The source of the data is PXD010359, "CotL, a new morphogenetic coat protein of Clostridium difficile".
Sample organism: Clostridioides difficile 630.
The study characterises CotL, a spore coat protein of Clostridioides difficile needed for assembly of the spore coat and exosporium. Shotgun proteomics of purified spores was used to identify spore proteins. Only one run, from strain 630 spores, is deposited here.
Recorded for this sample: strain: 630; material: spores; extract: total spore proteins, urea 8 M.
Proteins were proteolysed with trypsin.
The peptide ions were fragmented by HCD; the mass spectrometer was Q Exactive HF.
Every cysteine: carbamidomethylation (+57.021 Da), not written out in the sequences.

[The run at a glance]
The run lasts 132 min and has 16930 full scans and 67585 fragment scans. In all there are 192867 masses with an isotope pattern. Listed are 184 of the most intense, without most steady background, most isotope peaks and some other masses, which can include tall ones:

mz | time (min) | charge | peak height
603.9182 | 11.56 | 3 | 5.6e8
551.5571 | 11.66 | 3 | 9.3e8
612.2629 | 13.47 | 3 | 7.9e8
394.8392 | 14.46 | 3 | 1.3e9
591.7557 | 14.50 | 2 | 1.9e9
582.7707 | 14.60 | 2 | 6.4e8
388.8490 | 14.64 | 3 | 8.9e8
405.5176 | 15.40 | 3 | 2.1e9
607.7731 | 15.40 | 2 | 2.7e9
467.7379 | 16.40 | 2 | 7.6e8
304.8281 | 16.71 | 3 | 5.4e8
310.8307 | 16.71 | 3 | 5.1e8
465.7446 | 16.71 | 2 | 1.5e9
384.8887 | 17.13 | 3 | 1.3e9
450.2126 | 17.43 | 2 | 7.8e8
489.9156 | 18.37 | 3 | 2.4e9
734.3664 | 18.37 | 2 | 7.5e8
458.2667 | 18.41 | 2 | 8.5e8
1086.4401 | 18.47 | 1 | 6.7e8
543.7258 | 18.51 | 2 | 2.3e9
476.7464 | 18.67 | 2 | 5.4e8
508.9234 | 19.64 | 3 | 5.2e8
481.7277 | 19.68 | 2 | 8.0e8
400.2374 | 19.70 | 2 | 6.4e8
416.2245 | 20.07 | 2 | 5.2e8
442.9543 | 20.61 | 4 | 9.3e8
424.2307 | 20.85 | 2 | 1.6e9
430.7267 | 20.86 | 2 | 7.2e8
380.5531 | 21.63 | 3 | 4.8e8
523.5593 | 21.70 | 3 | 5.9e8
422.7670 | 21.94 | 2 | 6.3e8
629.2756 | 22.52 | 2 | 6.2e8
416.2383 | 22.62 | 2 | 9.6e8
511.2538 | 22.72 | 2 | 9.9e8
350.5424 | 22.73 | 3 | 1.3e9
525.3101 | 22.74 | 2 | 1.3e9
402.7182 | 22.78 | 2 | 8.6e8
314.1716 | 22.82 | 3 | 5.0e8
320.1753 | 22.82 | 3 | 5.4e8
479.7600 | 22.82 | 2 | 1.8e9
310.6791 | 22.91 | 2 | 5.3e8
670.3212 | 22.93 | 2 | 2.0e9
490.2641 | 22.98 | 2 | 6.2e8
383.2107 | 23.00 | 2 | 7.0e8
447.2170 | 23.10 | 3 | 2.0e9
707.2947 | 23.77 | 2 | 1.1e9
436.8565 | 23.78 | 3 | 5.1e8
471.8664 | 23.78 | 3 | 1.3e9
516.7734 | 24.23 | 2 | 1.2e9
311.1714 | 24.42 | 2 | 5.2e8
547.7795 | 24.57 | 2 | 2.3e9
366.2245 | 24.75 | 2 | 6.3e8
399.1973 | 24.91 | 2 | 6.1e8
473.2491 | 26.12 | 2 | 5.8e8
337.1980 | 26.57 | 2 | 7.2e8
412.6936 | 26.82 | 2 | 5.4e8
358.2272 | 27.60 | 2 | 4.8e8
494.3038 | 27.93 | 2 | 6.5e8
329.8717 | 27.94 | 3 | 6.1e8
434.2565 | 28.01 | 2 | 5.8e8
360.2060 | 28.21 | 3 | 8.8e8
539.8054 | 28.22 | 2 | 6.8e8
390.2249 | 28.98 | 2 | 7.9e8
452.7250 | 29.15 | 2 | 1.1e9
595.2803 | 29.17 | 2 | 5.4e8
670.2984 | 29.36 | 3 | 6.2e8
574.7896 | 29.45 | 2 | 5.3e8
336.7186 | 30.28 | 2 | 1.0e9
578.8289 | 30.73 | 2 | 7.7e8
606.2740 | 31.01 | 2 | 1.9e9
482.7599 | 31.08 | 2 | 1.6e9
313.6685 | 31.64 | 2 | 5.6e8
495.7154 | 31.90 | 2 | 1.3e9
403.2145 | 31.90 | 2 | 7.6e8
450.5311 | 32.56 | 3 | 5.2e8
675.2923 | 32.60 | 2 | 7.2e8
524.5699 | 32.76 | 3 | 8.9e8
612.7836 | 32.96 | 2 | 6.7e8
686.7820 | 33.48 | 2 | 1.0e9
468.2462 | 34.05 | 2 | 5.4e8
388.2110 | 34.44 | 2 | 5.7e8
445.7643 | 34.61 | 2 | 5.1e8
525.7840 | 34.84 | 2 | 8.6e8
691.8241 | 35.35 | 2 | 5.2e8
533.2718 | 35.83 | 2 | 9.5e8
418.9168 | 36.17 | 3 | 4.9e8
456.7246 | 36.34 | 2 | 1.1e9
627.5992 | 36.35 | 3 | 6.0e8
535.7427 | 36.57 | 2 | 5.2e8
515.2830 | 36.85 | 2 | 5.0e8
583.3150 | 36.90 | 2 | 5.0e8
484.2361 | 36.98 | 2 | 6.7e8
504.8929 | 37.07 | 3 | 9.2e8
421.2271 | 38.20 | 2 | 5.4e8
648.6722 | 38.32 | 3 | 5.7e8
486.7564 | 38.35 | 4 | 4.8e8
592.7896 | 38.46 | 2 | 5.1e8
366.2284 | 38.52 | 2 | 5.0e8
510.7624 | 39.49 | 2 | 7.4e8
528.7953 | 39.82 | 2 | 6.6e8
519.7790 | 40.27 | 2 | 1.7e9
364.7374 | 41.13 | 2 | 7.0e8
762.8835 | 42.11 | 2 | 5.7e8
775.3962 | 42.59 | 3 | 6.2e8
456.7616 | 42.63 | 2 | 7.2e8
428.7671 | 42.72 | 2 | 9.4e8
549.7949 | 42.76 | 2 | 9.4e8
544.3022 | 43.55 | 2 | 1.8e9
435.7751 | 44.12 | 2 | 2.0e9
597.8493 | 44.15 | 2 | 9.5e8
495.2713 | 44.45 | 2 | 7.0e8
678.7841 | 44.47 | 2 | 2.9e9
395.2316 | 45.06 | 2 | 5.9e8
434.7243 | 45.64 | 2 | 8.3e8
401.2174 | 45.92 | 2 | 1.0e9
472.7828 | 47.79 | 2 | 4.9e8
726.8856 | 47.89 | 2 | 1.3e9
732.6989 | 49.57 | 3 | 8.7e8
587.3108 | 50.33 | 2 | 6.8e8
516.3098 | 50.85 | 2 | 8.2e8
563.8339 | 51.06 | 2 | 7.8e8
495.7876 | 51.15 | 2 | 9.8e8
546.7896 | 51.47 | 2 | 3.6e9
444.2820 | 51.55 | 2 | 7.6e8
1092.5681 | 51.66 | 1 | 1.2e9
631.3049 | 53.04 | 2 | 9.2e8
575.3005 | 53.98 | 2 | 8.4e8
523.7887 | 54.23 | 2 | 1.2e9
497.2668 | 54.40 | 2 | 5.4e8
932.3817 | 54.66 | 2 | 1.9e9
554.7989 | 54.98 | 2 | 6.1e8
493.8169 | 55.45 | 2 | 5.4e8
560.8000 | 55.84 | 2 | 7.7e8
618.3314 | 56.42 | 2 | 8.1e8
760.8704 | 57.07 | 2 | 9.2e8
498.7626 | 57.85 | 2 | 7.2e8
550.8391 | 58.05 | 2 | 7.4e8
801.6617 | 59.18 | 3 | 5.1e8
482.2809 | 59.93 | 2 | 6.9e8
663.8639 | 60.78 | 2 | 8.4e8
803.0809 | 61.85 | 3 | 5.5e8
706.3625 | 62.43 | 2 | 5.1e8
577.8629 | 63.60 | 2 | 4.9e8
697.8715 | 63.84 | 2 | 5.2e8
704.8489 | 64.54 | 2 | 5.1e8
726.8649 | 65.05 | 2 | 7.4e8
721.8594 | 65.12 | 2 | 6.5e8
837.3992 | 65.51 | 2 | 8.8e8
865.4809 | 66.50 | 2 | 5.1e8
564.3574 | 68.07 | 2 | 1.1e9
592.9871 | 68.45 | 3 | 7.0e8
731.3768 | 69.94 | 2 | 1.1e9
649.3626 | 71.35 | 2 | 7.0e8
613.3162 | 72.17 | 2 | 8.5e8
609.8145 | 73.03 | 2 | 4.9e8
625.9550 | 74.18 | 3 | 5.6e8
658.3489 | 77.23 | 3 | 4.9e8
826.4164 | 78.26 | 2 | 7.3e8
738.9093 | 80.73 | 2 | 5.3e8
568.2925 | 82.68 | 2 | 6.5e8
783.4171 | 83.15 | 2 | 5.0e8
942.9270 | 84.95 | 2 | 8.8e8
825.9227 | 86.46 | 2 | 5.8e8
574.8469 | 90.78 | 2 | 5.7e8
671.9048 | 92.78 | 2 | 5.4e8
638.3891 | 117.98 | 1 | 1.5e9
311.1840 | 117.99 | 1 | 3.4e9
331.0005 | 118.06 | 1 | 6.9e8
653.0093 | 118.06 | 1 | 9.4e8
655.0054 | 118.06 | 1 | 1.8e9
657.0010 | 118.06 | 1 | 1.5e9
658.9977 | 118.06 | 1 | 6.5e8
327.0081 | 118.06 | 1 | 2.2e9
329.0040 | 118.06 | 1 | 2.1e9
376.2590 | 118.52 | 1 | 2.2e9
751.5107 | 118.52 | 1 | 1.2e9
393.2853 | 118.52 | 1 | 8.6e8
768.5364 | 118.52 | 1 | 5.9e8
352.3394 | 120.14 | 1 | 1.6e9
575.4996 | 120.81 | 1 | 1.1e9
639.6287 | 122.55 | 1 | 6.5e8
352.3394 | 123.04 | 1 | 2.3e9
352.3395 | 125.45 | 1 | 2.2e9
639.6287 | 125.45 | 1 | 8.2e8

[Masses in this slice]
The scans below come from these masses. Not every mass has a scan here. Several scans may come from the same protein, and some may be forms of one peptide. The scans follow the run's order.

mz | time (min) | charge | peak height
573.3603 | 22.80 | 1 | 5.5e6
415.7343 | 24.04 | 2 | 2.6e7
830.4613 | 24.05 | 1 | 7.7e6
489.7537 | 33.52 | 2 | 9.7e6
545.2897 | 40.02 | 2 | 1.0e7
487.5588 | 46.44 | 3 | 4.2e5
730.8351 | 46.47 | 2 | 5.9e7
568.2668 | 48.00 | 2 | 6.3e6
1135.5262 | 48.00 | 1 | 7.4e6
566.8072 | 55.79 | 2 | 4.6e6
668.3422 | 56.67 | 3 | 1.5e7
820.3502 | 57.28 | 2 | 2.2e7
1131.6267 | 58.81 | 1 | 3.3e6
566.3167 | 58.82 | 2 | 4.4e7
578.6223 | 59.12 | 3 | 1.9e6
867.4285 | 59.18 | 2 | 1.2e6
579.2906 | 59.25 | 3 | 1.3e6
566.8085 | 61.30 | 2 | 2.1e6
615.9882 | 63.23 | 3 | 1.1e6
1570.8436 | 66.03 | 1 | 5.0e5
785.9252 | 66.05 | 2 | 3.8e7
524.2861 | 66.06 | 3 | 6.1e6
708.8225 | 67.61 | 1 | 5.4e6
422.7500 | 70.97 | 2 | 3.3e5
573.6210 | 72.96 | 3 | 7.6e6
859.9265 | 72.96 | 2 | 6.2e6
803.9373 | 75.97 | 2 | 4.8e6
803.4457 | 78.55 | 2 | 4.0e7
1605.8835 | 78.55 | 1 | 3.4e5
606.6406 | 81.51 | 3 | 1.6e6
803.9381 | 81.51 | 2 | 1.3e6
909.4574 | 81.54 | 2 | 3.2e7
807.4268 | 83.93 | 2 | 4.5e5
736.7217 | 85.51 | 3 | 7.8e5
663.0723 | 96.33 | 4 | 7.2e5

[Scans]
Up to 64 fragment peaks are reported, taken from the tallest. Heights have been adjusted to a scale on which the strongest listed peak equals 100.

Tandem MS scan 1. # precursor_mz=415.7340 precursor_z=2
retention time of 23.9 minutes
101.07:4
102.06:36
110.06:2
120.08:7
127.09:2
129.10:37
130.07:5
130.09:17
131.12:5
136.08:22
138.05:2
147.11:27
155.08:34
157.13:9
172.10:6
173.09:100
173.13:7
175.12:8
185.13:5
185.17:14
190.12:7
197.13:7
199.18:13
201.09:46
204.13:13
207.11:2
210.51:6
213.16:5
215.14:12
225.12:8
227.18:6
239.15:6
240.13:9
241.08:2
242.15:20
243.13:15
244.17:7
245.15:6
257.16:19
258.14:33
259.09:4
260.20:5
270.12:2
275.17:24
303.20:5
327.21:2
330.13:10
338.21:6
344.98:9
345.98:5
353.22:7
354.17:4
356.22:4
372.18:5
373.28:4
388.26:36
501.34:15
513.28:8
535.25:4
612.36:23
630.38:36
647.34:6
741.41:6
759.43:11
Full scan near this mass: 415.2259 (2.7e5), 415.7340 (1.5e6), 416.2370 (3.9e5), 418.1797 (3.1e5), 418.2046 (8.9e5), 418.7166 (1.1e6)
ID: AEEILQK (prob. 0.99)
From: Multifunctional fusion protein (gcvTPA, Q186L1)
Ions assigned: y1 = 147.11; y2 = 275.17; y3 = 388.26; y4 = 501.34; y5 = 630.38; y6 = 759.43; b2 = 201.09; b3 = 330.13; y1-H2O = 129.10; y1-NH3 = 130.09; y2-H2O = 257.16; y2-NH3 = 258.14; y6-H2O = 741.41; a2 = 173.09; int. IL-CO = 199.18; int. EI-CO = 215.14; int. EI-H2O = 225.12; int. IL = 227.18; int. EE-H2O = 241.08; int. LQ = 242.15; int. EI = 243.13; int. EE = 259.09; int. EIL-H2O = 338.21; int. EEI-H2O = 354.17; int. EIL = 356.22; int. EEI = 372.18; immonium Q = 101.07; immonium E = 102.06

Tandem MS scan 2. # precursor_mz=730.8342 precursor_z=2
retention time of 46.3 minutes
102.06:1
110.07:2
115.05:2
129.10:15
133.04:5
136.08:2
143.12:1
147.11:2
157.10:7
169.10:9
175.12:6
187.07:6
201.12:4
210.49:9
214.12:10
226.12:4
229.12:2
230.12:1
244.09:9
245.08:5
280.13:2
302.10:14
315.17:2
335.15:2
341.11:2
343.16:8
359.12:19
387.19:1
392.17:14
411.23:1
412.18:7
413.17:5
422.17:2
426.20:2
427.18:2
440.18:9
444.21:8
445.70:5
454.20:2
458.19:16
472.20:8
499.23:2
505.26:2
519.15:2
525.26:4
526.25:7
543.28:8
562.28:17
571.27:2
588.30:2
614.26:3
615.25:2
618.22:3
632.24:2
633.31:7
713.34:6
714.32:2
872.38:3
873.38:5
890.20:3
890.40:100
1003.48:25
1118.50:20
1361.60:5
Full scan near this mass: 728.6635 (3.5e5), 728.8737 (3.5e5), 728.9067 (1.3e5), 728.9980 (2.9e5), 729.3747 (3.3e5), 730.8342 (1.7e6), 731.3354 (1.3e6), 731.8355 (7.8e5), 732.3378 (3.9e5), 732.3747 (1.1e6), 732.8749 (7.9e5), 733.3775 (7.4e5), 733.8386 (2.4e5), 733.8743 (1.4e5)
ID: VGGEDICPAGLGCR (prob. 0.99)
From: Multifunctional fusion protein (gcvTPA, Q186L1)
Ions assigned: y1 = 175.12; y2 = 335.15; y3 = 392.17; y4 = 505.26; y5 = 562.28; y6 = 633.31; y8 = 890.40; y8++ = 445.70; y9 = 1003.48; y10 = 1118.50; y13 = 1361.60; b2 = 157.10; b3 = 214.12; b4 = 343.16; b5 = 458.19; b6 = 571.27; y7-NH3 = 713.34; y8-NH3 = 873.38; b5-H2O = 440.18; a2 = 129.10; a4 = 315.17; a6 = 543.28; int. GG = 115.05; int. PA = 169.10; int. GE = 187.07; int. DI-CO = 201.12; int. PAG = 226.12; int. DI = 229.12; int. GGE = 244.09; int. ED = 245.08; int. GED = 302.10; int. GGED = 359.12; immonium E = 102.06; immonium C(cam) = 133.04

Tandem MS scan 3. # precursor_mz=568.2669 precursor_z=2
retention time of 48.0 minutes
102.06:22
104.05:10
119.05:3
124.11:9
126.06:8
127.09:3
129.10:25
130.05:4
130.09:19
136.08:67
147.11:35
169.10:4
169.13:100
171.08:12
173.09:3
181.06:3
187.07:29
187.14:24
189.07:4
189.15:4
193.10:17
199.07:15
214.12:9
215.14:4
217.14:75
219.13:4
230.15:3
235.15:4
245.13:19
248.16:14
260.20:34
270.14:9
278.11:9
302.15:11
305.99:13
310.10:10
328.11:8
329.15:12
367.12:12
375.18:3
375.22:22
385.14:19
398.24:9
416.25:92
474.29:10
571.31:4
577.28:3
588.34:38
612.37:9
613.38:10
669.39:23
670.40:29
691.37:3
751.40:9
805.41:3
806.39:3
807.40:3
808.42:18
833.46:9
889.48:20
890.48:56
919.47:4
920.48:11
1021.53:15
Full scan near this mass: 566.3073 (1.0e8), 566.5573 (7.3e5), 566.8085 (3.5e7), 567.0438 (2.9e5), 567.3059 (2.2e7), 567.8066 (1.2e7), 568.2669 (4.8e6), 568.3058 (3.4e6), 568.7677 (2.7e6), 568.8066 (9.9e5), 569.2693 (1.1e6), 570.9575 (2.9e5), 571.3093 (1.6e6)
ID: [Gln->pyro-Glu]-QSEGYNVDIK (prob. 0.99)
From: Multifunctional fusion protein (gcvTPA, Q186L1)
Ions assigned: y1 = 147.11; y2 = 260.20; y3 = 375.22; y4 = 474.29; y5 = 588.34; y6 = 751.40; y7 = 808.42; b2 = 199.07; b3 = 328.11; b4 = 385.14; y1-H2O = 129.10; y1-NH3 = 130.09; y5-NH3 = 571.31; b2-H2O = 181.06; b3-H2O = 310.10; b4-H2O = 367.12; a2 = 171.08; int. NVD = 329.15; immonium E = 102.06; immonium Y = 136.08
Likely also present: IMGYGPVPATK, 2+, precursor 567.30. Ions: b2 = 245.13; y2 = 248.16; b3 = 302.15; y4 = 416.25; y6 = 612.37; y7 = 669.39; y9 = 889.48

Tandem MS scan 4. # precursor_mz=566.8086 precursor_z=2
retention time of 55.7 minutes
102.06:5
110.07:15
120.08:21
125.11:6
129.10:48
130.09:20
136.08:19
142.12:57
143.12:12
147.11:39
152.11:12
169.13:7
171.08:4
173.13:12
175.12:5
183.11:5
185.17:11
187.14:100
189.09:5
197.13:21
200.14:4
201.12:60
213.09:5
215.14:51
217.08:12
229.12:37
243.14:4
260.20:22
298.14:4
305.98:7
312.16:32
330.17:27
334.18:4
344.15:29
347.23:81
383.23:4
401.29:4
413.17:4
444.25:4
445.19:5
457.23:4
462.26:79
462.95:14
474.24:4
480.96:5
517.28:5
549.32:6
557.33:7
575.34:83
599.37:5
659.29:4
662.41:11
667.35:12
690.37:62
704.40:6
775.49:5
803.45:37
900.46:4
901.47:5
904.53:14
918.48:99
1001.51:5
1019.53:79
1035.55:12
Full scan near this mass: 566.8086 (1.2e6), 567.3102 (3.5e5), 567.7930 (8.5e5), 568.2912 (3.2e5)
ID: ITDIDLN[Deamidated]SIK (prob. 0.99)
From: Multifunctional fusion protein (gcvTPA, Q186L1)
Ions assigned: y1 = 147.11; y2 = 260.20; y3 = 347.23; y4 = 462.26; y5 = 575.34; y6 = 690.37; y7 = 803.45; y8 = 918.48; y9 = 1019.53; b2 = 215.14; b3 = 330.17; y1-H2O = 129.10; y1-NH3 = 130.09; y4-H2O = 444.25; y5-H2O = 557.33; y8-H2O = 900.46; b2-H2O = 197.13; b3-H2O = 312.16; a2 = 187.14; int. SI-CO = 173.13; int. SI-H2O = 183.11; int. TD-CO = 189.09; int. SI = 201.12; int. TD = 217.08; int. DI = 229.12; int. DID = 344.15; int. DIDL = 457.23; y8-H2O M+1 = 901.47

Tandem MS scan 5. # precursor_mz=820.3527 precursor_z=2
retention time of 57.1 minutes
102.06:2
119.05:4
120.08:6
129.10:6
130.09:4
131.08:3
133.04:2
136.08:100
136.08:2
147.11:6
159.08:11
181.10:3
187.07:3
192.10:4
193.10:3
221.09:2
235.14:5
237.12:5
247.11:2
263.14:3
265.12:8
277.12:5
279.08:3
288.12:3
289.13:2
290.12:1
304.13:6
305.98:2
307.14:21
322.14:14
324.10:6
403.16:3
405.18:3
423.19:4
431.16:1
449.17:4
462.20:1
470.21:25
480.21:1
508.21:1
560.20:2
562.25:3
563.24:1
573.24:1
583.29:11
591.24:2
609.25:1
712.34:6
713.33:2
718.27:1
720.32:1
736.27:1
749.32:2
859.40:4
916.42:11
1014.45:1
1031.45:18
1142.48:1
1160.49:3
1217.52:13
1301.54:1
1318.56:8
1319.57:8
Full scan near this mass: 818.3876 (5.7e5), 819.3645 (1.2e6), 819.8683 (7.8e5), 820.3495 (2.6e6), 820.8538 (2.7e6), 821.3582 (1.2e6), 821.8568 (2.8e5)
ID: TGYTGEDGFEIYCK (prob. 0.99)
From: Multifunctional fusion protein (gcvTPA, Q186L1)
Ions assigned: y1 = 147.11; y2 = 307.14; y3 = 470.21; y4 = 583.29; y5 = 712.34; y6 = 859.40; y7 = 916.42; y8 = 1031.45; y9 = 1160.49; y10 = 1217.52; y11 = 1318.56; b2 = 159.08; b3 = 322.14; b4 = 423.19; b5 = 480.21; b6 = 609.25; y1-H2O = 129.10; y1-NH3 = 130.09; y2-H2O = 289.13; y2-NH3 = 290.12; y9-H2O = 1142.48; y11-NH3 = 1301.54; b3-H2O = 304.13; b4-H2O = 405.18; b5-H2O = 462.20; b6-H2O = 591.24; a2 = 131.08; int. GE = 187.07; int. GY-CO = 193.10; int. GY = 221.09; int. YT-CO = 237.12; int. YT-H2O = 247.11; int. YT = 265.12; int. FE = 277.12; int. TGE = 288.12; int. YC = 324.10; int. EDGF = 449.17; immonium E = 102.06; immonium F = 120.08; immonium C(cam) = 133.04; immonium Y = 136.08; y11 M+1 = 1319.57

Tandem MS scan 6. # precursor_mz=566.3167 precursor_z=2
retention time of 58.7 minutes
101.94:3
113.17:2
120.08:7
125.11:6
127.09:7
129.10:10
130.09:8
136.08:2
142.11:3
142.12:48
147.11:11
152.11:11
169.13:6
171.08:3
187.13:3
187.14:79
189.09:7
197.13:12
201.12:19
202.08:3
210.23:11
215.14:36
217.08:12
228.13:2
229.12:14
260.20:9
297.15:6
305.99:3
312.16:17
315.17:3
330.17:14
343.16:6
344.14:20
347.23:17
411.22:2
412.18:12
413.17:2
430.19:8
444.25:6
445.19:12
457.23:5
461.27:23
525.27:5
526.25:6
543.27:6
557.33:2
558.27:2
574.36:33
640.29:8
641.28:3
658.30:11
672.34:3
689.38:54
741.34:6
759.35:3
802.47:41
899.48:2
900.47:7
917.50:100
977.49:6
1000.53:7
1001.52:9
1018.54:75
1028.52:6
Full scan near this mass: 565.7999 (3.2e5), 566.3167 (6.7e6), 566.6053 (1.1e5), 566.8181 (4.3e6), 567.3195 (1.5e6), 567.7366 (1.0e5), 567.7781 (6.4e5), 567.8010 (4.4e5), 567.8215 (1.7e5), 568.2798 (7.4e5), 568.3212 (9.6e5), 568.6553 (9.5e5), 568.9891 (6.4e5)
Relative to scan 4, the neutral mass is about 0.98 Da lighter. Shared peaks include that scan's b2, b3, y1, y2 and y3. Moved by the same mass: scan 4's y4 to 461.27, y5 to 574.36, y6 to 689.38, y7 to 802.47, y8 to 917.50.
ID: ITDIDLNSIK (prob. 0.99)
From: Multifunctional fusion protein (gcvTPA, Q186L1)
Ions assigned: y1 = 147.11; y2 = 260.20; y3 = 347.23; y4 = 461.27; y5 = 574.36; y6 = 689.38; y7 = 802.47; y8 = 917.50; y9 = 1018.54; b2 = 215.14; b3 = 330.17; b5 = 558.27; y1-H2O = 129.10; y1-NH3 = 130.09; y4-NH3 = 444.25; y5-NH3 = 557.33; y8-H2O = 899.48; y8-NH3 = 900.47; y9-H2O = 1000.53; y9-NH3 = 1001.52; b2-H2O = 197.13; b3-H2O = 312.16; a2 = 187.14; int. TD-CO = 189.09; int. SI = 201.12; int. NS = 202.08; int. TD = 217.08; int. LN = 228.13; int. DI = 229.12; int. LNS-H2O = 297.15; int. LNS = 315.17; int. DID = 344.14; int. DLNS = 430.19; int. TDID = 445.19; int. DIDL = 457.23

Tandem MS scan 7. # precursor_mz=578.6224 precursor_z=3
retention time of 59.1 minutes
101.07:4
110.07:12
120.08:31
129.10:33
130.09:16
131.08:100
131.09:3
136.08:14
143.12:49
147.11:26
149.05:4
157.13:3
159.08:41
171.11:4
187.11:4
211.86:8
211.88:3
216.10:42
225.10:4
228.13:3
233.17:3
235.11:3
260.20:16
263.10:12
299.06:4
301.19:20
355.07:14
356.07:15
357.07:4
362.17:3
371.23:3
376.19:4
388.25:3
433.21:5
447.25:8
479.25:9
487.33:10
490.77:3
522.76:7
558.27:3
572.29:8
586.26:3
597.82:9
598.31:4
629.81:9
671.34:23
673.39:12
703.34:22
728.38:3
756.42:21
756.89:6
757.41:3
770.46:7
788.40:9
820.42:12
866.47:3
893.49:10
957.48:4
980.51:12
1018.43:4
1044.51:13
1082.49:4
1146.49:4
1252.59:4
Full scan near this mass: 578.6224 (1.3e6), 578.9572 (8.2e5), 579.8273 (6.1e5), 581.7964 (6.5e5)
ID: SAGIFDVSHM[Oxidation]GEVQIK (prob. 0.99)
From: Multifunctional fusion protein (gcvTPA, Q186L1)
Ions assigned: y1 = 147.11; y2 = 260.20; y3 = 388.25; y4 = 487.33; y6 = 673.39; y7 = 820.42; y8 = 957.48; y8++ = 479.25; y9 = 1044.51; y9++ = 522.76; y10++ = 572.29; y11++ = 629.81; y12++ = 703.34; y14++ = 788.40; b2 = 159.08; b3 = 216.10; y1-H2O = 129.10; y1-NH3 = 130.09; y3-NH3 = 371.23; y8-CH4SO = 893.49; y8-CH4SO++ = 447.25; y9-CH4SO = 980.51; y9-CH4SO++ = 490.77; y12-CH4SO++ = 671.34; a2 = 131.08; int. GI-CO = 143.12; int. GI = 171.11; int. VS = 187.11; int. SH = 225.10; int. VQ = 228.13; int. FD-CO = 235.11; int. FD = 263.10; int. FDV = 362.17; int. IFD = 376.19; int. GIFD = 433.21; immonium Q = 101.07; immonium H = 110.07; immonium F = 120.08

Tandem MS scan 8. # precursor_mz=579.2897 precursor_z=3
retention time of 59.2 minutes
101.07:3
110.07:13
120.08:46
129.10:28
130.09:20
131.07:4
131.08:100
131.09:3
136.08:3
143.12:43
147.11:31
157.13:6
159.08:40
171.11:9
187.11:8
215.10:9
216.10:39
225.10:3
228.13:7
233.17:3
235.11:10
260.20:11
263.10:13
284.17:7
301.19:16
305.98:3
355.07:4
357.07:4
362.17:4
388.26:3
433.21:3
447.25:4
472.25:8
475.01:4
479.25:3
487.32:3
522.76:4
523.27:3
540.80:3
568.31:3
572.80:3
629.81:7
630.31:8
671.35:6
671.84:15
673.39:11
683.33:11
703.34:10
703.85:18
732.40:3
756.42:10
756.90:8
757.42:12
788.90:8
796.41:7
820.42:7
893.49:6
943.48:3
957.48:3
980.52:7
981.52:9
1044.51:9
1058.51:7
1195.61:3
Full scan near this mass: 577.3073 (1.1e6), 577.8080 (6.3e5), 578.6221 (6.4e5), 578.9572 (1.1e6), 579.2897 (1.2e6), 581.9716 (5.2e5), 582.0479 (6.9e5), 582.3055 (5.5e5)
ID: SAGIFDVSHM[Oxidation]GEVQIK as its M+2 isotope (prob. 0.99)
From: Multifunctional fusion protein (gcvTPA, Q186L1)
Ions assigned: y1 = 147.11; y2 = 260.20; y3 = 388.26; y4 = 487.32; y6 = 673.39; y7 = 820.42; y8 = 957.48; y8++ = 479.25; y9 = 1044.51; y9++ = 522.76; y11++ = 629.81; y12++ = 703.34; b2 = 159.08; b3 = 216.10; y1-H2O = 129.10; y1-NH3 = 130.09; y8-CH4SO = 893.49; y8-CH4SO++ = 447.25; y9-CH4SO = 980.52; y12-CH4SO++ = 671.35; a2 = 131.08; int. GI-CO = 143.12; int. GI = 171.11; int. VS = 187.11; int. DV = 215.10; int. SH = 225.10; int. VQ = 228.13; int. FD-CO = 235.11; int. FD = 263.10; int. FDV = 362.17; int. GIFD = 433.21; immonium Q = 101.07; immonium H = 110.07; immonium F = 120.08; y11++ M+1 = 630.31; y12-CH4SO++ M+1 = 671.84; y12++ M+1 = 703.85; y9-CH4SO M+1 = 981.52

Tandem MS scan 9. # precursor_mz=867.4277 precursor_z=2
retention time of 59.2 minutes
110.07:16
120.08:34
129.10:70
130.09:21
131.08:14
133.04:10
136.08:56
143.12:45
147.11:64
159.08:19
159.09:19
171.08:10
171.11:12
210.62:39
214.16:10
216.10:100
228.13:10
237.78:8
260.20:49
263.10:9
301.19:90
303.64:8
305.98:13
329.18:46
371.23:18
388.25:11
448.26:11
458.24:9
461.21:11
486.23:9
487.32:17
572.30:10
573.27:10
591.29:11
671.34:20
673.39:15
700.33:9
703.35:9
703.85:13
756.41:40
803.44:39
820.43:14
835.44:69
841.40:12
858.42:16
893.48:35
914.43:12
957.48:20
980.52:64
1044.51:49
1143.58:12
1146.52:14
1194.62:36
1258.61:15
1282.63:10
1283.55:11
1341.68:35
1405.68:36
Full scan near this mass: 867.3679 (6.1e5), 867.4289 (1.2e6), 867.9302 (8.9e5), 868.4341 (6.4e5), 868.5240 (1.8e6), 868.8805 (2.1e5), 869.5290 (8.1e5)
The same neutral mass as scan 7, at another charge and at about the same time. Recurring here: that scan's y3, y4, y6, y7, y8, y9, y10++ and y12++.
ID: SAGIFDVSHM[Oxidation]GEVQIK (prob. 0.99)
From: Multifunctional fusion protein (gcvTPA, Q186L1)
Ions assigned: y1 = 147.11; y2 = 260.20; y3 = 388.25; y4 = 487.32; y6 = 673.39; y7 = 820.43; y8 = 957.48; y9 = 1044.51; y10 = 1143.58; y10++ = 572.30; y11 = 1258.61; y12 = 1405.68; y12++ = 703.35; b2 = 159.08; b3 = 216.10; b4 = 329.18; b6 = 591.29; b9 = 914.43; y1-H2O = 129.10; y1-NH3 = 130.09; y3-NH3 = 371.23; y8-CH4SO = 893.48; y9-CH4SO = 980.52; y11-CH4SO = 1194.62; y12-CH4SO = 1341.68; y12-CH4SO++ = 671.34; b5-H2O = 458.24; b6-H2O = 573.27; a2 = 131.08; a4 = 301.19; precursor-CH4SO++ = 835.44; precursor-H2O++ = 858.42; int. GI-CO = 143.12; int. GI = 171.11; int. VQ = 228.13; int. FD = 263.10; immonium H = 110.07; immonium F = 120.08; y12++ M+1 = 703.85

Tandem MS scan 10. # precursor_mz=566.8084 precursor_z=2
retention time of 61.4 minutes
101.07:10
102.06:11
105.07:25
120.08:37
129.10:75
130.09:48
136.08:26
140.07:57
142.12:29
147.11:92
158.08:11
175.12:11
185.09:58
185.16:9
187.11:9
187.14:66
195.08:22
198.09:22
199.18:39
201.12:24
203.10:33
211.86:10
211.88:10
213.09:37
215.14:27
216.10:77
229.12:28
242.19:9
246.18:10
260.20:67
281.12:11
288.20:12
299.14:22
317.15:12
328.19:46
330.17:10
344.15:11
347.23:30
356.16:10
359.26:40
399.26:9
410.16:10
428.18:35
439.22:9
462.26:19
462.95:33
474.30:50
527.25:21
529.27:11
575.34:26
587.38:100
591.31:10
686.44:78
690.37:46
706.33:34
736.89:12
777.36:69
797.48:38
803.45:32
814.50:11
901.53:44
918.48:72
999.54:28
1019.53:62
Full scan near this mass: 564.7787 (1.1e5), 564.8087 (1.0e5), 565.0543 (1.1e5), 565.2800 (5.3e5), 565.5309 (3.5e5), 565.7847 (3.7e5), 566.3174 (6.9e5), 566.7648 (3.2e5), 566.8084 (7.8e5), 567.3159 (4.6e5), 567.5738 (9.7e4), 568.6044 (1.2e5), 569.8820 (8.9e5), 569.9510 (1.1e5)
Same precursor as scan 4, but 6 min later. Recurring here: that scan's y2, y3, y4, y5, y6, y7, y8 and y9.
ID: ITDIDLN[Deamidated]SIK (prob. 0.99)
From: Multifunctional fusion protein (gcvTPA, Q186L1)
Ions assigned: y1 = 147.11; y2 = 260.20; y3 = 347.23; y4 = 462.26; y5 = 575.34; y6 = 690.37; y7 = 803.45; y8 = 918.48; y9 = 1019.53; b2 = 215.14; b3 = 330.17; y1-H2O = 129.10; y1-NH3 = 130.09; y2-H2O = 242.19; a2 = 187.14; int. DID = 344.15

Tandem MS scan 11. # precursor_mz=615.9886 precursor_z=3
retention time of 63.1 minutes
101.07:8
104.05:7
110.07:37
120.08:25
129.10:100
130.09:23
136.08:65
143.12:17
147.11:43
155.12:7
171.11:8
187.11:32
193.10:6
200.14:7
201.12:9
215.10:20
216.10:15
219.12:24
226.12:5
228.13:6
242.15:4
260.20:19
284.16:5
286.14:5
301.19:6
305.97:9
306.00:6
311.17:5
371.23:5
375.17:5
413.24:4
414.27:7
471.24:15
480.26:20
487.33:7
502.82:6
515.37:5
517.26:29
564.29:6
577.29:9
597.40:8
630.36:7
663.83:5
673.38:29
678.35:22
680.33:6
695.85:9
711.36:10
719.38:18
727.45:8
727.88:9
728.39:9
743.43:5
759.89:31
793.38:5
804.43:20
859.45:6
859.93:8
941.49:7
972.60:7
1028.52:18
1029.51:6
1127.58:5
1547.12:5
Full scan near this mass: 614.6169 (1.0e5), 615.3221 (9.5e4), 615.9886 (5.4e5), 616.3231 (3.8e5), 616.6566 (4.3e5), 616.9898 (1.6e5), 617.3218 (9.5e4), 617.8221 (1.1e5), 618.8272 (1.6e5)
Relative to scan 7, this peptide measures about 112.10 Da heavier. Shared peaks include that scan's y1, y2, y4 and y6.
ID: KSAGIFDVSHMGEVQIK (prob. 0.99)
From: Multifunctional fusion protein (gcvTPA, Q186L1)
Ions assigned: y1 = 147.11; y2 = 260.20; y4 = 487.33; y6 = 673.38; y7 = 804.43; y8 = 941.49; y8++ = 471.24; y9 = 1028.52; y10 = 1127.58; y10++ = 564.29; y16++ = 859.45; b7 = 719.38; b13++ = 680.33; y1-H2O = 129.10; y1-NH3 = 130.09; y3-NH3 = 371.23; int. SAG = 216.10; int. AGI = 242.15; int. GEV = 286.14; immonium Q = 101.07; immonium M = 104.05; immonium H = 110.07; immonium F = 120.08

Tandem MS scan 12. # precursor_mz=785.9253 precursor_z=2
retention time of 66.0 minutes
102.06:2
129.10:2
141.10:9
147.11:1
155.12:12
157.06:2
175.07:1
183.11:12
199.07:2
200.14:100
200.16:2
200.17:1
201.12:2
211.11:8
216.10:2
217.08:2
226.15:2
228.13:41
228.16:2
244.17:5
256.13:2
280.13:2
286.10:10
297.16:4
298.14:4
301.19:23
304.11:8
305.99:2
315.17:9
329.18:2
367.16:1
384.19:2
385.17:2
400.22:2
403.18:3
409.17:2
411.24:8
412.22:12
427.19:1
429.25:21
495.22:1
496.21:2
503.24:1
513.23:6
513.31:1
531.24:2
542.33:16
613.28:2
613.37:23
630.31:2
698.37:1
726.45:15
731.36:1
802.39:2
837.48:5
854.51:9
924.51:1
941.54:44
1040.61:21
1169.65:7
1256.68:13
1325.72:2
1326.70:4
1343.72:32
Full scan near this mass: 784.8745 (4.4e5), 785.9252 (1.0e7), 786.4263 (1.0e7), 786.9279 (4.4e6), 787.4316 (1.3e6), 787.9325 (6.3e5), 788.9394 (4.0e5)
ID: NISSEVSQLAIQGPK (prob. 0.99)
From: Multifunctional fusion protein (gcvTPA, Q186L1)
Ions assigned: y1 = 147.11; y2 = 244.17; y3 = 301.19; y4 = 429.25; y5 = 542.33; y6 = 613.37; y7 = 726.45; y8 = 854.51; y9 = 941.54; y10 = 1040.61; y11 = 1169.65; y12 = 1256.68; y13 = 1343.72; b2 = 228.13; b3 = 315.17; b5 = 531.24; b6 = 630.31; y1-H2O = 129.10; y2-H2O = 226.15; y4-H2O = 411.24; y4-NH3 = 412.22; y8-NH3 = 837.48; y9-NH3 = 924.51; y13-NH3 = 1326.70; b2-NH3 = 211.11; b3-H2O = 297.16; b3-NH3 = 298.14; b4-H2O = 384.19; b4-NH3 = 385.17; b5-H2O = 513.23; b6-NH3 = 613.28; a2 = 200.14; int. SS-H2O = 157.06; int. SS = 175.07; int. IS-H2O = 183.11; int. SE-H2O = 199.07; int. IS = 201.12; int. SQ = 216.10; int. SE = 217.08; int. SSE-H2O = 286.10; int. SSE = 304.11; int. SQL = 329.18; int. SQLA = 400.22; int. SSEV = 403.18; immonium E = 102.06

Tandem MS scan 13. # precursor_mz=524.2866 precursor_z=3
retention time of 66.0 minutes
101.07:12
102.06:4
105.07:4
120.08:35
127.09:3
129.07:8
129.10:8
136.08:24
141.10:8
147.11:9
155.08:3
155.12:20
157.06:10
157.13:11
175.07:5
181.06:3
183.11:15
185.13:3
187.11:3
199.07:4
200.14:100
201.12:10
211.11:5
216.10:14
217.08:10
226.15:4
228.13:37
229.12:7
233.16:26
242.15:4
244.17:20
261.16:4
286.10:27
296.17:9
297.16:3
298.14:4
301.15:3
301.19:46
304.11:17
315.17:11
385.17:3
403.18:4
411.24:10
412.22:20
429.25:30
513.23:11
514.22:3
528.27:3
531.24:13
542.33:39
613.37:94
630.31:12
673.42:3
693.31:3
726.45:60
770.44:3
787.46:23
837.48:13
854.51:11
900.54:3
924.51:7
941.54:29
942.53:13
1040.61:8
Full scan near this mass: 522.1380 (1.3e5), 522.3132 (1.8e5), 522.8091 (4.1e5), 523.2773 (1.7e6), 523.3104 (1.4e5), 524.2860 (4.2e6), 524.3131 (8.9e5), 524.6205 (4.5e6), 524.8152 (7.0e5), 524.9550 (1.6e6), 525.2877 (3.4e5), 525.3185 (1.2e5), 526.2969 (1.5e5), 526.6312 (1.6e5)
The same neutral mass as scan 12, in a different charge state and at about the same time. Shared peaks include that scan's y3, y4, y5, y6, y7, y8, y9 and y10.
ID: NISSEVSQLAIQGPK (prob. 0.99)
From: Multifunctional fusion protein (gcvTPA, Q186L1)
Ions assigned: y1 = 147.11; y2 = 244.17; y3 = 301.19; y4 = 429.25; y5 = 542.33; y6 = 613.37; y7 = 726.45; y8 = 854.51; y9 = 941.54; y10 = 1040.61; b2 = 228.13; b3 = 315.17; b5 = 531.24; b6 = 630.31; y1-H2O = 129.10; y2-H2O = 226.15; y4-H2O = 411.24; y4-NH3 = 412.22; y8-NH3 = 837.48; y9-NH3 = 924.51; b2-NH3 = 211.11; b3-H2O = 297.16; b3-NH3 = 298.14; b4-NH3 = 385.17; b5-H2O = 513.23; a2 = 200.14; int. GP-CO = 127.09; int. GP = 155.08; int. SS-H2O = 157.06; int. LA-CO = 157.13; int. SS = 175.07; int. IS-H2O = 183.11; int. LA = 185.13; int. VS = 187.11; int. SE-H2O = 199.07; int. IS = 201.12; int. SQ = 216.10; int. SE = 217.08; int. EV = 229.12; int. QL = 242.15; int. SSE-H2O = 286.10; int. SSE = 304.11; int. SSEV = 403.18; immonium Q = 101.07; immonium E = 102.06

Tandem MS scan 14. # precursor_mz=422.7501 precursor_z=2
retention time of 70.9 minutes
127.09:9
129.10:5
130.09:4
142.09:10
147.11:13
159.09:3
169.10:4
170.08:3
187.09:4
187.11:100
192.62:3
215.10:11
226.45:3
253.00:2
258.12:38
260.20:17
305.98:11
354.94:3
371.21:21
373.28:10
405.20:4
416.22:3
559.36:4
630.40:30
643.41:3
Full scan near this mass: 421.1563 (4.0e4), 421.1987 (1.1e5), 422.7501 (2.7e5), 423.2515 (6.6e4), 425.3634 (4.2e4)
ID: DVAWIIK (prob. 0.90)
From: Multifunctional fusion protein (gcvTPA, Q186L1)
Ions assigned: y1 = 147.11; y2 = 260.20; y3 = 373.28; y4 = 559.36; y5 = 630.40; b2 = 215.10; y1-H2O = 129.10; y1-NH3 = 130.09; a2 = 187.11; int. AW = 258.12; int. AWI = 371.21; immonium W = 159.09

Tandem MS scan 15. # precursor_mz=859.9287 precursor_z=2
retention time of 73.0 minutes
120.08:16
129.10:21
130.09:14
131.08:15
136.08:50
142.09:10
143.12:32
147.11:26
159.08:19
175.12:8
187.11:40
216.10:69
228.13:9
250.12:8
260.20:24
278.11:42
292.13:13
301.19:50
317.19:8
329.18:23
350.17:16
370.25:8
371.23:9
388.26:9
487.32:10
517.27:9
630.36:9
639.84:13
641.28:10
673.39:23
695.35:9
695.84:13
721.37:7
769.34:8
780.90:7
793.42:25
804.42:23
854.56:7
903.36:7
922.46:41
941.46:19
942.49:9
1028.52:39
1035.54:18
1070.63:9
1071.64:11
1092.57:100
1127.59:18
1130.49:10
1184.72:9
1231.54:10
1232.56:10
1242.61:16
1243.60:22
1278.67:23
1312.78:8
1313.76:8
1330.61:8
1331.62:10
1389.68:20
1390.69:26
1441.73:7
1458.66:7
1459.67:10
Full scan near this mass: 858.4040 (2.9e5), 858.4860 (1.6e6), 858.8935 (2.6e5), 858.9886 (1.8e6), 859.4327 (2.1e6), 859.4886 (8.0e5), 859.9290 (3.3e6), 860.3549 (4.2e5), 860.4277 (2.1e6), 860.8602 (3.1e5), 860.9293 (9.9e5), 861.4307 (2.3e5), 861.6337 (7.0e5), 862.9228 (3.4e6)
ID: SAGIFDVSHMGEVQIK as its M+1 isotope (prob. 0.90)
From: Multifunctional fusion protein (gcvTPA, Q186L1)
Ions assigned: y1 = 147.11; y2 = 260.20; y3 = 388.26; y4 = 487.32; y6 = 673.39; y7 = 804.42; y9 = 1028.52; y10 = 1127.59; y11 = 1242.61; y12 = 1389.68; y12++ = 695.35; b2 = 159.08; b3 = 216.10; b4 = 329.18; b12 = 1231.54; b13 = 1330.61; b14 = 1458.66; y1-H2O = 129.10; y1-NH3 = 130.09; y3-H2O = 370.25; y3-NH3 = 371.23; a2 = 131.08; a4 = 301.19; immonium F = 120.08; y12++ M+1 = 695.84; b13 M+1 = 1331.62; y12 M+1 = 1390.69; b14 M+1 = 1459.67

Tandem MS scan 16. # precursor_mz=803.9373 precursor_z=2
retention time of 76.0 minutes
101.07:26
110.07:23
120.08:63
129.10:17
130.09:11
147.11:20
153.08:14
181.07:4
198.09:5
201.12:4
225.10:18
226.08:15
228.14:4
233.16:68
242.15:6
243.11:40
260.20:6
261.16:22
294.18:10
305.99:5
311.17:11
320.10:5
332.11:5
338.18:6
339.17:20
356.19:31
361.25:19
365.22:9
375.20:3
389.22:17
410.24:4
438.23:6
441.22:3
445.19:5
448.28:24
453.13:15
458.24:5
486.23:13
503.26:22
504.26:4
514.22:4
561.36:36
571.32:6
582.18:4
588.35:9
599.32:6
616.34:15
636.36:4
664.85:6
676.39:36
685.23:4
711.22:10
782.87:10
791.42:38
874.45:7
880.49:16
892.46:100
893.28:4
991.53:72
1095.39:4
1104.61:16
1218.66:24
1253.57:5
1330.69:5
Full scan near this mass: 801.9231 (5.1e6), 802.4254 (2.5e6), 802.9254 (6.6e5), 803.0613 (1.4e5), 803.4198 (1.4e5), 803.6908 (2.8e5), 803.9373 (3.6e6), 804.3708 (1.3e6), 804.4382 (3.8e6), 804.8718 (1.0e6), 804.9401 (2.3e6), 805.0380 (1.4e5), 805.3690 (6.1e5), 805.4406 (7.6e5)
ID: FIQNLVTN[Deamidated]DISTLK (prob. 0.99)
From: Multifunctional fusion protein (gcvTPA, Q186L1)
Ions assigned: y1 = 147.11; y2 = 260.20; y3 = 361.25; y4 = 448.28; y5 = 561.36; y6 = 676.39; y7 = 791.42; y8 = 892.46; y9 = 991.53; y10 = 1104.61; y11 = 1218.66; b2 = 261.16; b3 = 389.22; b4 = 503.26; b5 = 616.34; y1-H2O = 129.10; y1-NH3 = 130.09; y8-H2O = 874.45; y12-H2O++ = 664.85; b4-NH3 = 486.23; b5-NH3 = 599.32; a2 = 233.16; a5 = 588.35; int. VT = 201.12; int. NL = 228.14; int. IQ = 242.15; int. QN = 243.11; int. TN[Deamidated]D = 332.11; int. IQN = 356.19; int. TN[Deamidated]DI = 445.19; immonium Q = 101.07; immonium F = 120.08

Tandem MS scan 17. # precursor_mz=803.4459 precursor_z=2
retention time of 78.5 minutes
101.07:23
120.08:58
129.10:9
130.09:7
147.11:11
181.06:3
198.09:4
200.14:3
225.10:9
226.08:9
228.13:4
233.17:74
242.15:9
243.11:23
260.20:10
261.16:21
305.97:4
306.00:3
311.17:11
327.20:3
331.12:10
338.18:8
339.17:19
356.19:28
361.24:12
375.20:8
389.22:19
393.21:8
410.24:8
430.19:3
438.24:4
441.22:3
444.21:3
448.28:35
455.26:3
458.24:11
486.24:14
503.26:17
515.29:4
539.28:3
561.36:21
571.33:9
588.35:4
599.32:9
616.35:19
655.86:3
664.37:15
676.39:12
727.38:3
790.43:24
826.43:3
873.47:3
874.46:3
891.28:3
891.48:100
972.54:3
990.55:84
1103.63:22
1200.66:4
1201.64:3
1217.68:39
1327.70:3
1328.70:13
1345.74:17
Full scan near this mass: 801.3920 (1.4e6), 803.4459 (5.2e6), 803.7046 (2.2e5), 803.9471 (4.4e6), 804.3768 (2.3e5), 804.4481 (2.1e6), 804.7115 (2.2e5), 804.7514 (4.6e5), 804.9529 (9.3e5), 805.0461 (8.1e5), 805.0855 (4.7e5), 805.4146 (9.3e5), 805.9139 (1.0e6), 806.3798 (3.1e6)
Compared with scan 16, the neutral mass is about 0.98 Da lighter. Recurring here: that scan's b4, b5, y1, y2, y3, y4, y5 and y6. Shifted by that mass: scan 16's y7 to 790.43, y8 to 891.48, y9 to 990.55, y10 to 1103.63, y11 to 1217.68.
ID: FIQNLVTNDISTLK (prob. 0.99)
From: Multifunctional fusion protein (gcvTPA, Q186L1)
Ions assigned: y1 = 147.11; y2 = 260.20; y3 = 361.24; y4 = 448.28; y5 = 561.36; y6 = 676.39; y7 = 790.43; y8 = 891.48; y9 = 990.55; y10 = 1103.63; y11 = 1217.68; y12 = 1345.74; b2 = 261.16; b3 = 389.22; b4 = 503.26; b5 = 616.35; y1-H2O = 129.10; y1-NH3 = 130.09; y8-H2O = 873.47; y8-NH3 = 874.46; y9-H2O = 972.54; y11-NH3 = 1200.66; y12-H2O++ = 664.37; b4-NH3 = 486.24; b5-NH3 = 599.32; a2 = 233.17; a5 = 588.35; int. NL-CO = 200.14; int. NL = 228.13; int. IQ = 242.15; int. QN = 243.11; int. NLV = 327.20; int. TND = 331.12; int. IQN = 356.19; int. VTND = 430.19; int. TNDI = 444.21; int. QNLV = 455.26; immonium Q = 101.07; immonium F = 120.08

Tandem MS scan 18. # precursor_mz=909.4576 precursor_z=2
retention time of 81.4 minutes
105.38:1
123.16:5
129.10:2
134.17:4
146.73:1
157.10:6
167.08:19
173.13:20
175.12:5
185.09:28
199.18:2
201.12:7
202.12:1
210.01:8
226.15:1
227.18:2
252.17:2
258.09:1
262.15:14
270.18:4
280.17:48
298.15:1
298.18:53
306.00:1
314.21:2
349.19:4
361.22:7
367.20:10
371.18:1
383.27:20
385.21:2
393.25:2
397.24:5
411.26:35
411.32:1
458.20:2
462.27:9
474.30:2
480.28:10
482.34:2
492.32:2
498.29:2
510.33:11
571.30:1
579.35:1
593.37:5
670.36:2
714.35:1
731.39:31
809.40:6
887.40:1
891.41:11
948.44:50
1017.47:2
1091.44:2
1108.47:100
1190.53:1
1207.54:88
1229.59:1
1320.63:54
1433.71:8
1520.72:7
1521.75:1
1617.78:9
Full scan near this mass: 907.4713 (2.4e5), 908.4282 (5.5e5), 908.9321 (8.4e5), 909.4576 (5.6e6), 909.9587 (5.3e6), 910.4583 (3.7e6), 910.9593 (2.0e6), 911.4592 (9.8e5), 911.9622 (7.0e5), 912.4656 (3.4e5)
ID: SIPSIIVCGCPCLVSR (prob. 0.99)
From: Multifunctional fusion protein (gcvTPA, Q186L1)
Ions assigned: y1 = 175.12; y2 = 262.15; y3 = 361.22; y4 = 474.30; y6 = 731.39; y7 = 891.41; y8 = 948.44; y9 = 1108.47; y10 = 1207.54; y11 = 1320.63; y12 = 1433.71; y14 = 1617.78; y14++ = 809.40; b2 = 201.12; b3 = 298.18; b4 = 385.21; b5 = 498.29; y6-NH3 = 714.35; y9-NH3 = 1091.44; b3-H2O = 280.17; b4-H2O = 367.20; b5-H2O = 480.28; b6-H2O = 593.37; a2 = 173.13; a3 = 270.18; int. PS-CO = 157.10; int. PS-H2O = 167.08; int. PS = 185.09; int. II-CO = 199.18; int. II = 227.18; int. SII = 314.21; int. PCL = 371.18; int. IPSI = 411.26; int. PSIIV = 510.33; int. PSIIVC = 670.36

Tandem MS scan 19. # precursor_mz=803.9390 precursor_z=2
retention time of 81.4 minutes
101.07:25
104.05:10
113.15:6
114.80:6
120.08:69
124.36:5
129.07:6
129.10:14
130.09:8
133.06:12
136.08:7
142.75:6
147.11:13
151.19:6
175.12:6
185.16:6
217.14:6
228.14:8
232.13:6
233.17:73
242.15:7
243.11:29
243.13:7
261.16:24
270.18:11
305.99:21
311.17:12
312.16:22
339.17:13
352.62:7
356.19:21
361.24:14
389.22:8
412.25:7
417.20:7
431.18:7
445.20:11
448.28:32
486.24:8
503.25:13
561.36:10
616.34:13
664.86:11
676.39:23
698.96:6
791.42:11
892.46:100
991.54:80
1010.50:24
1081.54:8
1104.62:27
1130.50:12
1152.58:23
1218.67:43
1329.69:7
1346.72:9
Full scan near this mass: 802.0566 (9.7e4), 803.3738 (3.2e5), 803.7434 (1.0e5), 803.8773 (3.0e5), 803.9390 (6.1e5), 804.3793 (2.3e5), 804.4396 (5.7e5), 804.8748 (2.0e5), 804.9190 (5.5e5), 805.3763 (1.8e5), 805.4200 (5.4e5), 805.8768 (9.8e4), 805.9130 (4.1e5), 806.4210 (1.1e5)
The same precursor as scan 16, but 5 min later. Shared peaks include scan 16's y4, y5, y6, y7, y8, y9, y10 and y11.
ID: FIQNLVTN[Deamidated]DISTLK (prob. 0.99)
From: Multifunctional fusion protein (gcvTPA, Q186L1)
Ions assigned: y1 = 147.11; y3 = 361.24; y4 = 448.28; y5 = 561.36; y6 = 676.39; y7 = 791.42; y8 = 892.46; y9 = 991.54; y10 = 1104.62; y11 = 1218.67; y12 = 1346.72; b2 = 261.16; b3 = 389.22; b4 = 503.25; b5 = 616.34; y1-H2O = 129.10; y1-NH3 = 130.09; y12-H2O++ = 664.86; b4-NH3 = 486.24; b12-H2O = 1329.69; a2 = 233.17; int. NL = 228.14; int. IQ = 242.15; int. QN = 243.11; int. IQN = 356.19; int. DIST = 417.20; int. VTN[Deamidated]D = 431.18; int. TN[Deamidated]DI = 445.20; immonium Q = 101.07; immonium F = 120.08

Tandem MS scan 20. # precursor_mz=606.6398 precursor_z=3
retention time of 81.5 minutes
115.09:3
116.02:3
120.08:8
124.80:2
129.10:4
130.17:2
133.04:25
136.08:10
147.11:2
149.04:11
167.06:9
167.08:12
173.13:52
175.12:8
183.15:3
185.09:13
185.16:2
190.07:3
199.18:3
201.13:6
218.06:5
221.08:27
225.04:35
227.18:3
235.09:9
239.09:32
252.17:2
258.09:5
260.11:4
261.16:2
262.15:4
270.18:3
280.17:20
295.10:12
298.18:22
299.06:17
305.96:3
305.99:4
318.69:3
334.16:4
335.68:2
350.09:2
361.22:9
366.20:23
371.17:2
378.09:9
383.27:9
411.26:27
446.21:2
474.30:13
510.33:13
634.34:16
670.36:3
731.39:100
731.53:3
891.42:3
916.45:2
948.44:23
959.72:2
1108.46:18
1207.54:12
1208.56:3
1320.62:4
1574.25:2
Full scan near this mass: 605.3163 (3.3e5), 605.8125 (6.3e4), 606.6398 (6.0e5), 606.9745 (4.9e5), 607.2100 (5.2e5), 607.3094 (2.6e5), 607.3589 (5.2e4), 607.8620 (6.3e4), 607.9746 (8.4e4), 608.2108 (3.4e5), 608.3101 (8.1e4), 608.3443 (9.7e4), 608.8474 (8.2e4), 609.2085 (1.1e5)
Same neutral mass as scan 18, at another charge and at about the same time. Shared peaks include scan 18's y3, y4, y6, y7, y8, y9, y10 and y11.
ID: SIPSIIVCGCPCLVSR (prob. 0.98)
From: Multifunctional fusion protein (gcvTPA, Q186L1)
Ions assigned: y1 = 175.12; y2 = 262.15; y3 = 361.22; y4 = 474.30; y5 = 634.34; y6 = 731.39; y6++ = 366.20; y7 = 891.42; y7++ = 446.21; y8 = 948.44; y9 = 1108.46; y10 = 1207.54; y11 = 1320.62; b2 = 201.13; b3 = 298.18; b3-H2O = 280.17; a2 = 173.13; a3 = 270.18; int. PS-H2O = 167.08; int. PS = 185.09; int. CG-CO = 190.07; int. II-CO = 199.18; int. CG = 218.06; int. II = 227.18; int. CP = 258.09; int. VC = 260.11; int. PCL = 371.17; int. CGC = 378.09; int. IPSI = 411.26; int. PSIIV = 510.33; int. PSIIVC = 670.36; immonium C(cam) = 133.04

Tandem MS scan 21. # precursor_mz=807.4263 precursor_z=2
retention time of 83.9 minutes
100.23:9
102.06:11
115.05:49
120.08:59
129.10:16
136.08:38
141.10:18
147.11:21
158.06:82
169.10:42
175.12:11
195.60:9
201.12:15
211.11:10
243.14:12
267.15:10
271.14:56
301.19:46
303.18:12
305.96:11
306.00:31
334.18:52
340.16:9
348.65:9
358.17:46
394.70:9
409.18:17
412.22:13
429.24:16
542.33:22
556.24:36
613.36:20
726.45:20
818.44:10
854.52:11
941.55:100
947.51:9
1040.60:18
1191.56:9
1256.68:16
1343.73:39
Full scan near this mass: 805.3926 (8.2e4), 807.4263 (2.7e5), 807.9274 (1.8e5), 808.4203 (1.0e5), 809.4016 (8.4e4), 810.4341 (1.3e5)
Compared with scan 13, the neutral mass is about 43.00 Da heavier. Shared peaks include scan 13's y3, y4, y5, y6, y7, y8, y9 and y10. Shifted by that mass: that scan's b2 to 271.14, b3 to 358.17.
ID: [Carbamyl]-NISSEVSQLAIQGPK (prob. 0.90)
From: Multifunctional fusion protein (gcvTPA, Q186L1)
Ions assigned: y1 = 147.11; y3 = 301.19; y4 = 429.24; y5 = 542.33; y6 = 613.36; y7 = 726.45; y8 = 854.52; y9 = 941.55; y10 = 1040.60; y12 = 1256.68; y13 = 1343.73; b1 = 158.06; b2 = 271.14; b3 = 358.17; y1-H2O = 129.10; y4-NH3 = 412.22; b3-H2O = 340.16; b5-H2O = 556.24; a2 = 243.14; int. IS = 201.12; immonium E = 102.06

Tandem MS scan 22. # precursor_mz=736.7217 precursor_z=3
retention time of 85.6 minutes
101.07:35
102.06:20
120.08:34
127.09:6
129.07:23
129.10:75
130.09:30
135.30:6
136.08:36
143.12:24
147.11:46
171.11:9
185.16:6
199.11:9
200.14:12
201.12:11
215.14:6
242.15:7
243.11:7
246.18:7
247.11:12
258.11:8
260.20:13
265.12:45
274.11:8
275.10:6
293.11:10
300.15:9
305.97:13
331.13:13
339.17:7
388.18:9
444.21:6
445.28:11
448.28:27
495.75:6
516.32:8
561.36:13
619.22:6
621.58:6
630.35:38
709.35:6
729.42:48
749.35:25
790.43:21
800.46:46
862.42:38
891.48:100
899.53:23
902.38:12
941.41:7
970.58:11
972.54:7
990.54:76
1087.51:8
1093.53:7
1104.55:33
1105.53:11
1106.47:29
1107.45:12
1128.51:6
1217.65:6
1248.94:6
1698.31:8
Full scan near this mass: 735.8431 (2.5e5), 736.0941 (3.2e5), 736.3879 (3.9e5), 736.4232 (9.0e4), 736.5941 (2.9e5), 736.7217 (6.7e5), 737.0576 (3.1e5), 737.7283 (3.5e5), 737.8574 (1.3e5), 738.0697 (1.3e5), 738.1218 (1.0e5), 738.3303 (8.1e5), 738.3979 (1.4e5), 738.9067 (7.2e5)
ID: GAESEKFIQNLVTNDISTLK as its M+1 isotope (prob. 0.98)
From: Multifunctional fusion protein (gcvTPA, Q186L1)
Ions assigned: y1 = 147.11; y2 = 260.20; y4 = 448.28; y5 = 561.36; y7 = 790.43; y8 = 891.48; y9 = 990.54; y11 = 1217.65; b2 = 129.07; b3 = 258.11; b7 = 749.35; b8 = 862.42; b9++ = 495.75; b10 = 1104.55; y1-H2O = 129.10; y1-NH3 = 130.09; y9-H2O = 972.54; b10-NH3 = 1087.51; a2 = 101.07; int. VT = 201.12; int. TL = 215.14; int. IQ = 242.15; int. QN = 243.11; int. TND = 331.13; int. TNDI = 444.21; immonium E = 102.06; immonium F = 120.08

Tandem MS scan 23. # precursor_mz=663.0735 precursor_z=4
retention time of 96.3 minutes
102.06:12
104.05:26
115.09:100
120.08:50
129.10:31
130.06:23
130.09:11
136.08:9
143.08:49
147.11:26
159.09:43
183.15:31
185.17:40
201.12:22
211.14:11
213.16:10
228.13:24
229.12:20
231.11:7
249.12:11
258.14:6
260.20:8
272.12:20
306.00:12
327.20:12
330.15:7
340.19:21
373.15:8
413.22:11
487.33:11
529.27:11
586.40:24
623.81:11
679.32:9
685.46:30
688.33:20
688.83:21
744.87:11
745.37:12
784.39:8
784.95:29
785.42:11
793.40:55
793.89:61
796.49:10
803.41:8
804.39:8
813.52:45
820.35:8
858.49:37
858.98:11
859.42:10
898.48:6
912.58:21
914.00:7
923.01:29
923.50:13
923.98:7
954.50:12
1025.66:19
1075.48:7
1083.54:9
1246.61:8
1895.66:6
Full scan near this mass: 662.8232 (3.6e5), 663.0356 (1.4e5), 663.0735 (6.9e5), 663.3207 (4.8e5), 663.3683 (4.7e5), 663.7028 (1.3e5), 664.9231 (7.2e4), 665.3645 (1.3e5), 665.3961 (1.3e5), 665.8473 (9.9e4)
ID: LVEFAGWEMPLEYEGINKEHEK as its M+1 isotope (prob. 0.99)
From: Multifunctional fusion protein (gcvTPA, Q186L1)
Ions assigned: y1 = 147.11; y3 = 413.22; y6 = 784.39; y8 = 954.50; y9 = 1083.54; y10 = 1246.61; y10++ = 623.81; y11++ = 688.33; y12++ = 744.87; y13++ = 793.40; y13+++ = 529.27; b2 = 213.16; b7 = 803.41; y1-H2O = 129.10; y1-NH3 = 130.09; y2-H2O = 258.14; y11-H2O++ = 679.32; a2 = 185.17; int. PLE = 340.19; int. GWE = 373.15; immonium E = 102.06; immonium M = 104.05; immonium F = 120.08; immonium Y = 136.08; immonium W = 159.09; y12++ M+1 = 745.37; y13++ M+1 = 793.89

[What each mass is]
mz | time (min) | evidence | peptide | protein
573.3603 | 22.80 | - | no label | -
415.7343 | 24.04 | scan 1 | AEEILQK | gcvTPA
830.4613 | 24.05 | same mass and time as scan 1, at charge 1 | AEEILQK | gcvTPA
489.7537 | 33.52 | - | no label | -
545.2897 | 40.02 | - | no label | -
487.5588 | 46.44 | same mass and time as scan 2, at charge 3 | VGGEDICPAGLGCR | gcvTPA
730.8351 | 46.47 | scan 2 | VGGEDICPAGLGCR | gcvTPA
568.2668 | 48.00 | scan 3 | [Gln->pyro-Glu]-QSEGYNVDIK | gcvTPA
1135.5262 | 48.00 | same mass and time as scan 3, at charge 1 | [Gln->pyro-Glu]-QSEGYNVDIK | gcvTPA
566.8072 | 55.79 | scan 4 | ITDIDLN[Deamidated]SIK | gcvTPA
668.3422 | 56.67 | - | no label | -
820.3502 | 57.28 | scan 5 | TGYTGEDGFEIYCK | gcvTPA
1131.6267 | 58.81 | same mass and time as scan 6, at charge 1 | ITDIDLNSIK | gcvTPA
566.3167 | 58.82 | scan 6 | ITDIDLNSIK | gcvTPA
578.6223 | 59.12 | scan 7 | SAGIFDVSHM[Oxidation]GEVQIK | gcvTPA
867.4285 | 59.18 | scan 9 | SAGIFDVSHM[Oxidation]GEVQIK | gcvTPA
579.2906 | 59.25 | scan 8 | SAGIFDVSHM[Oxidation]GEVQIK as its M+2 isotope | gcvTPA
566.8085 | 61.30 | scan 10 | ITDIDLN[Deamidated]SIK | gcvTPA
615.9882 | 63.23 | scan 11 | KSAGIFDVSHMGEVQIK | gcvTPA
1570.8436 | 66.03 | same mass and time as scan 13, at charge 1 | NISSEVSQLAIQGPK | gcvTPA
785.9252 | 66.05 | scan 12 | NISSEVSQLAIQGPK | gcvTPA
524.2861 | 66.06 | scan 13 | NISSEVSQLAIQGPK | gcvTPA
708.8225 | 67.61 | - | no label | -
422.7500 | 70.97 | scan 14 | DVAWIIK | gcvTPA
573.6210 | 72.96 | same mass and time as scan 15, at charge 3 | SAGIFDVSHMGEVQIK as its M+1 isotope | gcvTPA
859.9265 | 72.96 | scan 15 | SAGIFDVSHMGEVQIK as its M+1 isotope | gcvTPA
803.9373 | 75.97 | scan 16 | FIQNLVTN[Deamidated]DISTLK | gcvTPA
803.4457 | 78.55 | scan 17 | FIQNLVTNDISTLK | gcvTPA
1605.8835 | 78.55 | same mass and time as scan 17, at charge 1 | FIQNLVTNDISTLK | gcvTPA
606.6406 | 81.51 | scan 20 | SIPSIIVCGCPCLVSR | gcvTPA
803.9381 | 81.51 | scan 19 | FIQNLVTN[Deamidated]DISTLK | gcvTPA
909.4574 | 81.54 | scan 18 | SIPSIIVCGCPCLVSR | gcvTPA
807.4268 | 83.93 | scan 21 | [Carbamyl]-NISSEVSQLAIQGPK | gcvTPA
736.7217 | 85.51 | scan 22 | GAESEKFIQNLVTNDISTLK as its M+1 isotope | gcvTPA
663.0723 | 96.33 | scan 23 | LVEFAGWEMPLEYEGINKEHEK as its M+1 isotope | gcvTPA

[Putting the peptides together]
- Scans 1, 2, 3, 4, 5, 6, 7, 8, 9, 10, 11, 12, 13, 14, 15, 16, 17, 18, 19, 20, 21, 22 and 23: 13 peptides of Multifunctional fusion protein (gcvTPA, Q186L1). These scans cover residues 20-41, 44-80, 122-170, 174-203 and 217-230 of its 824 residues.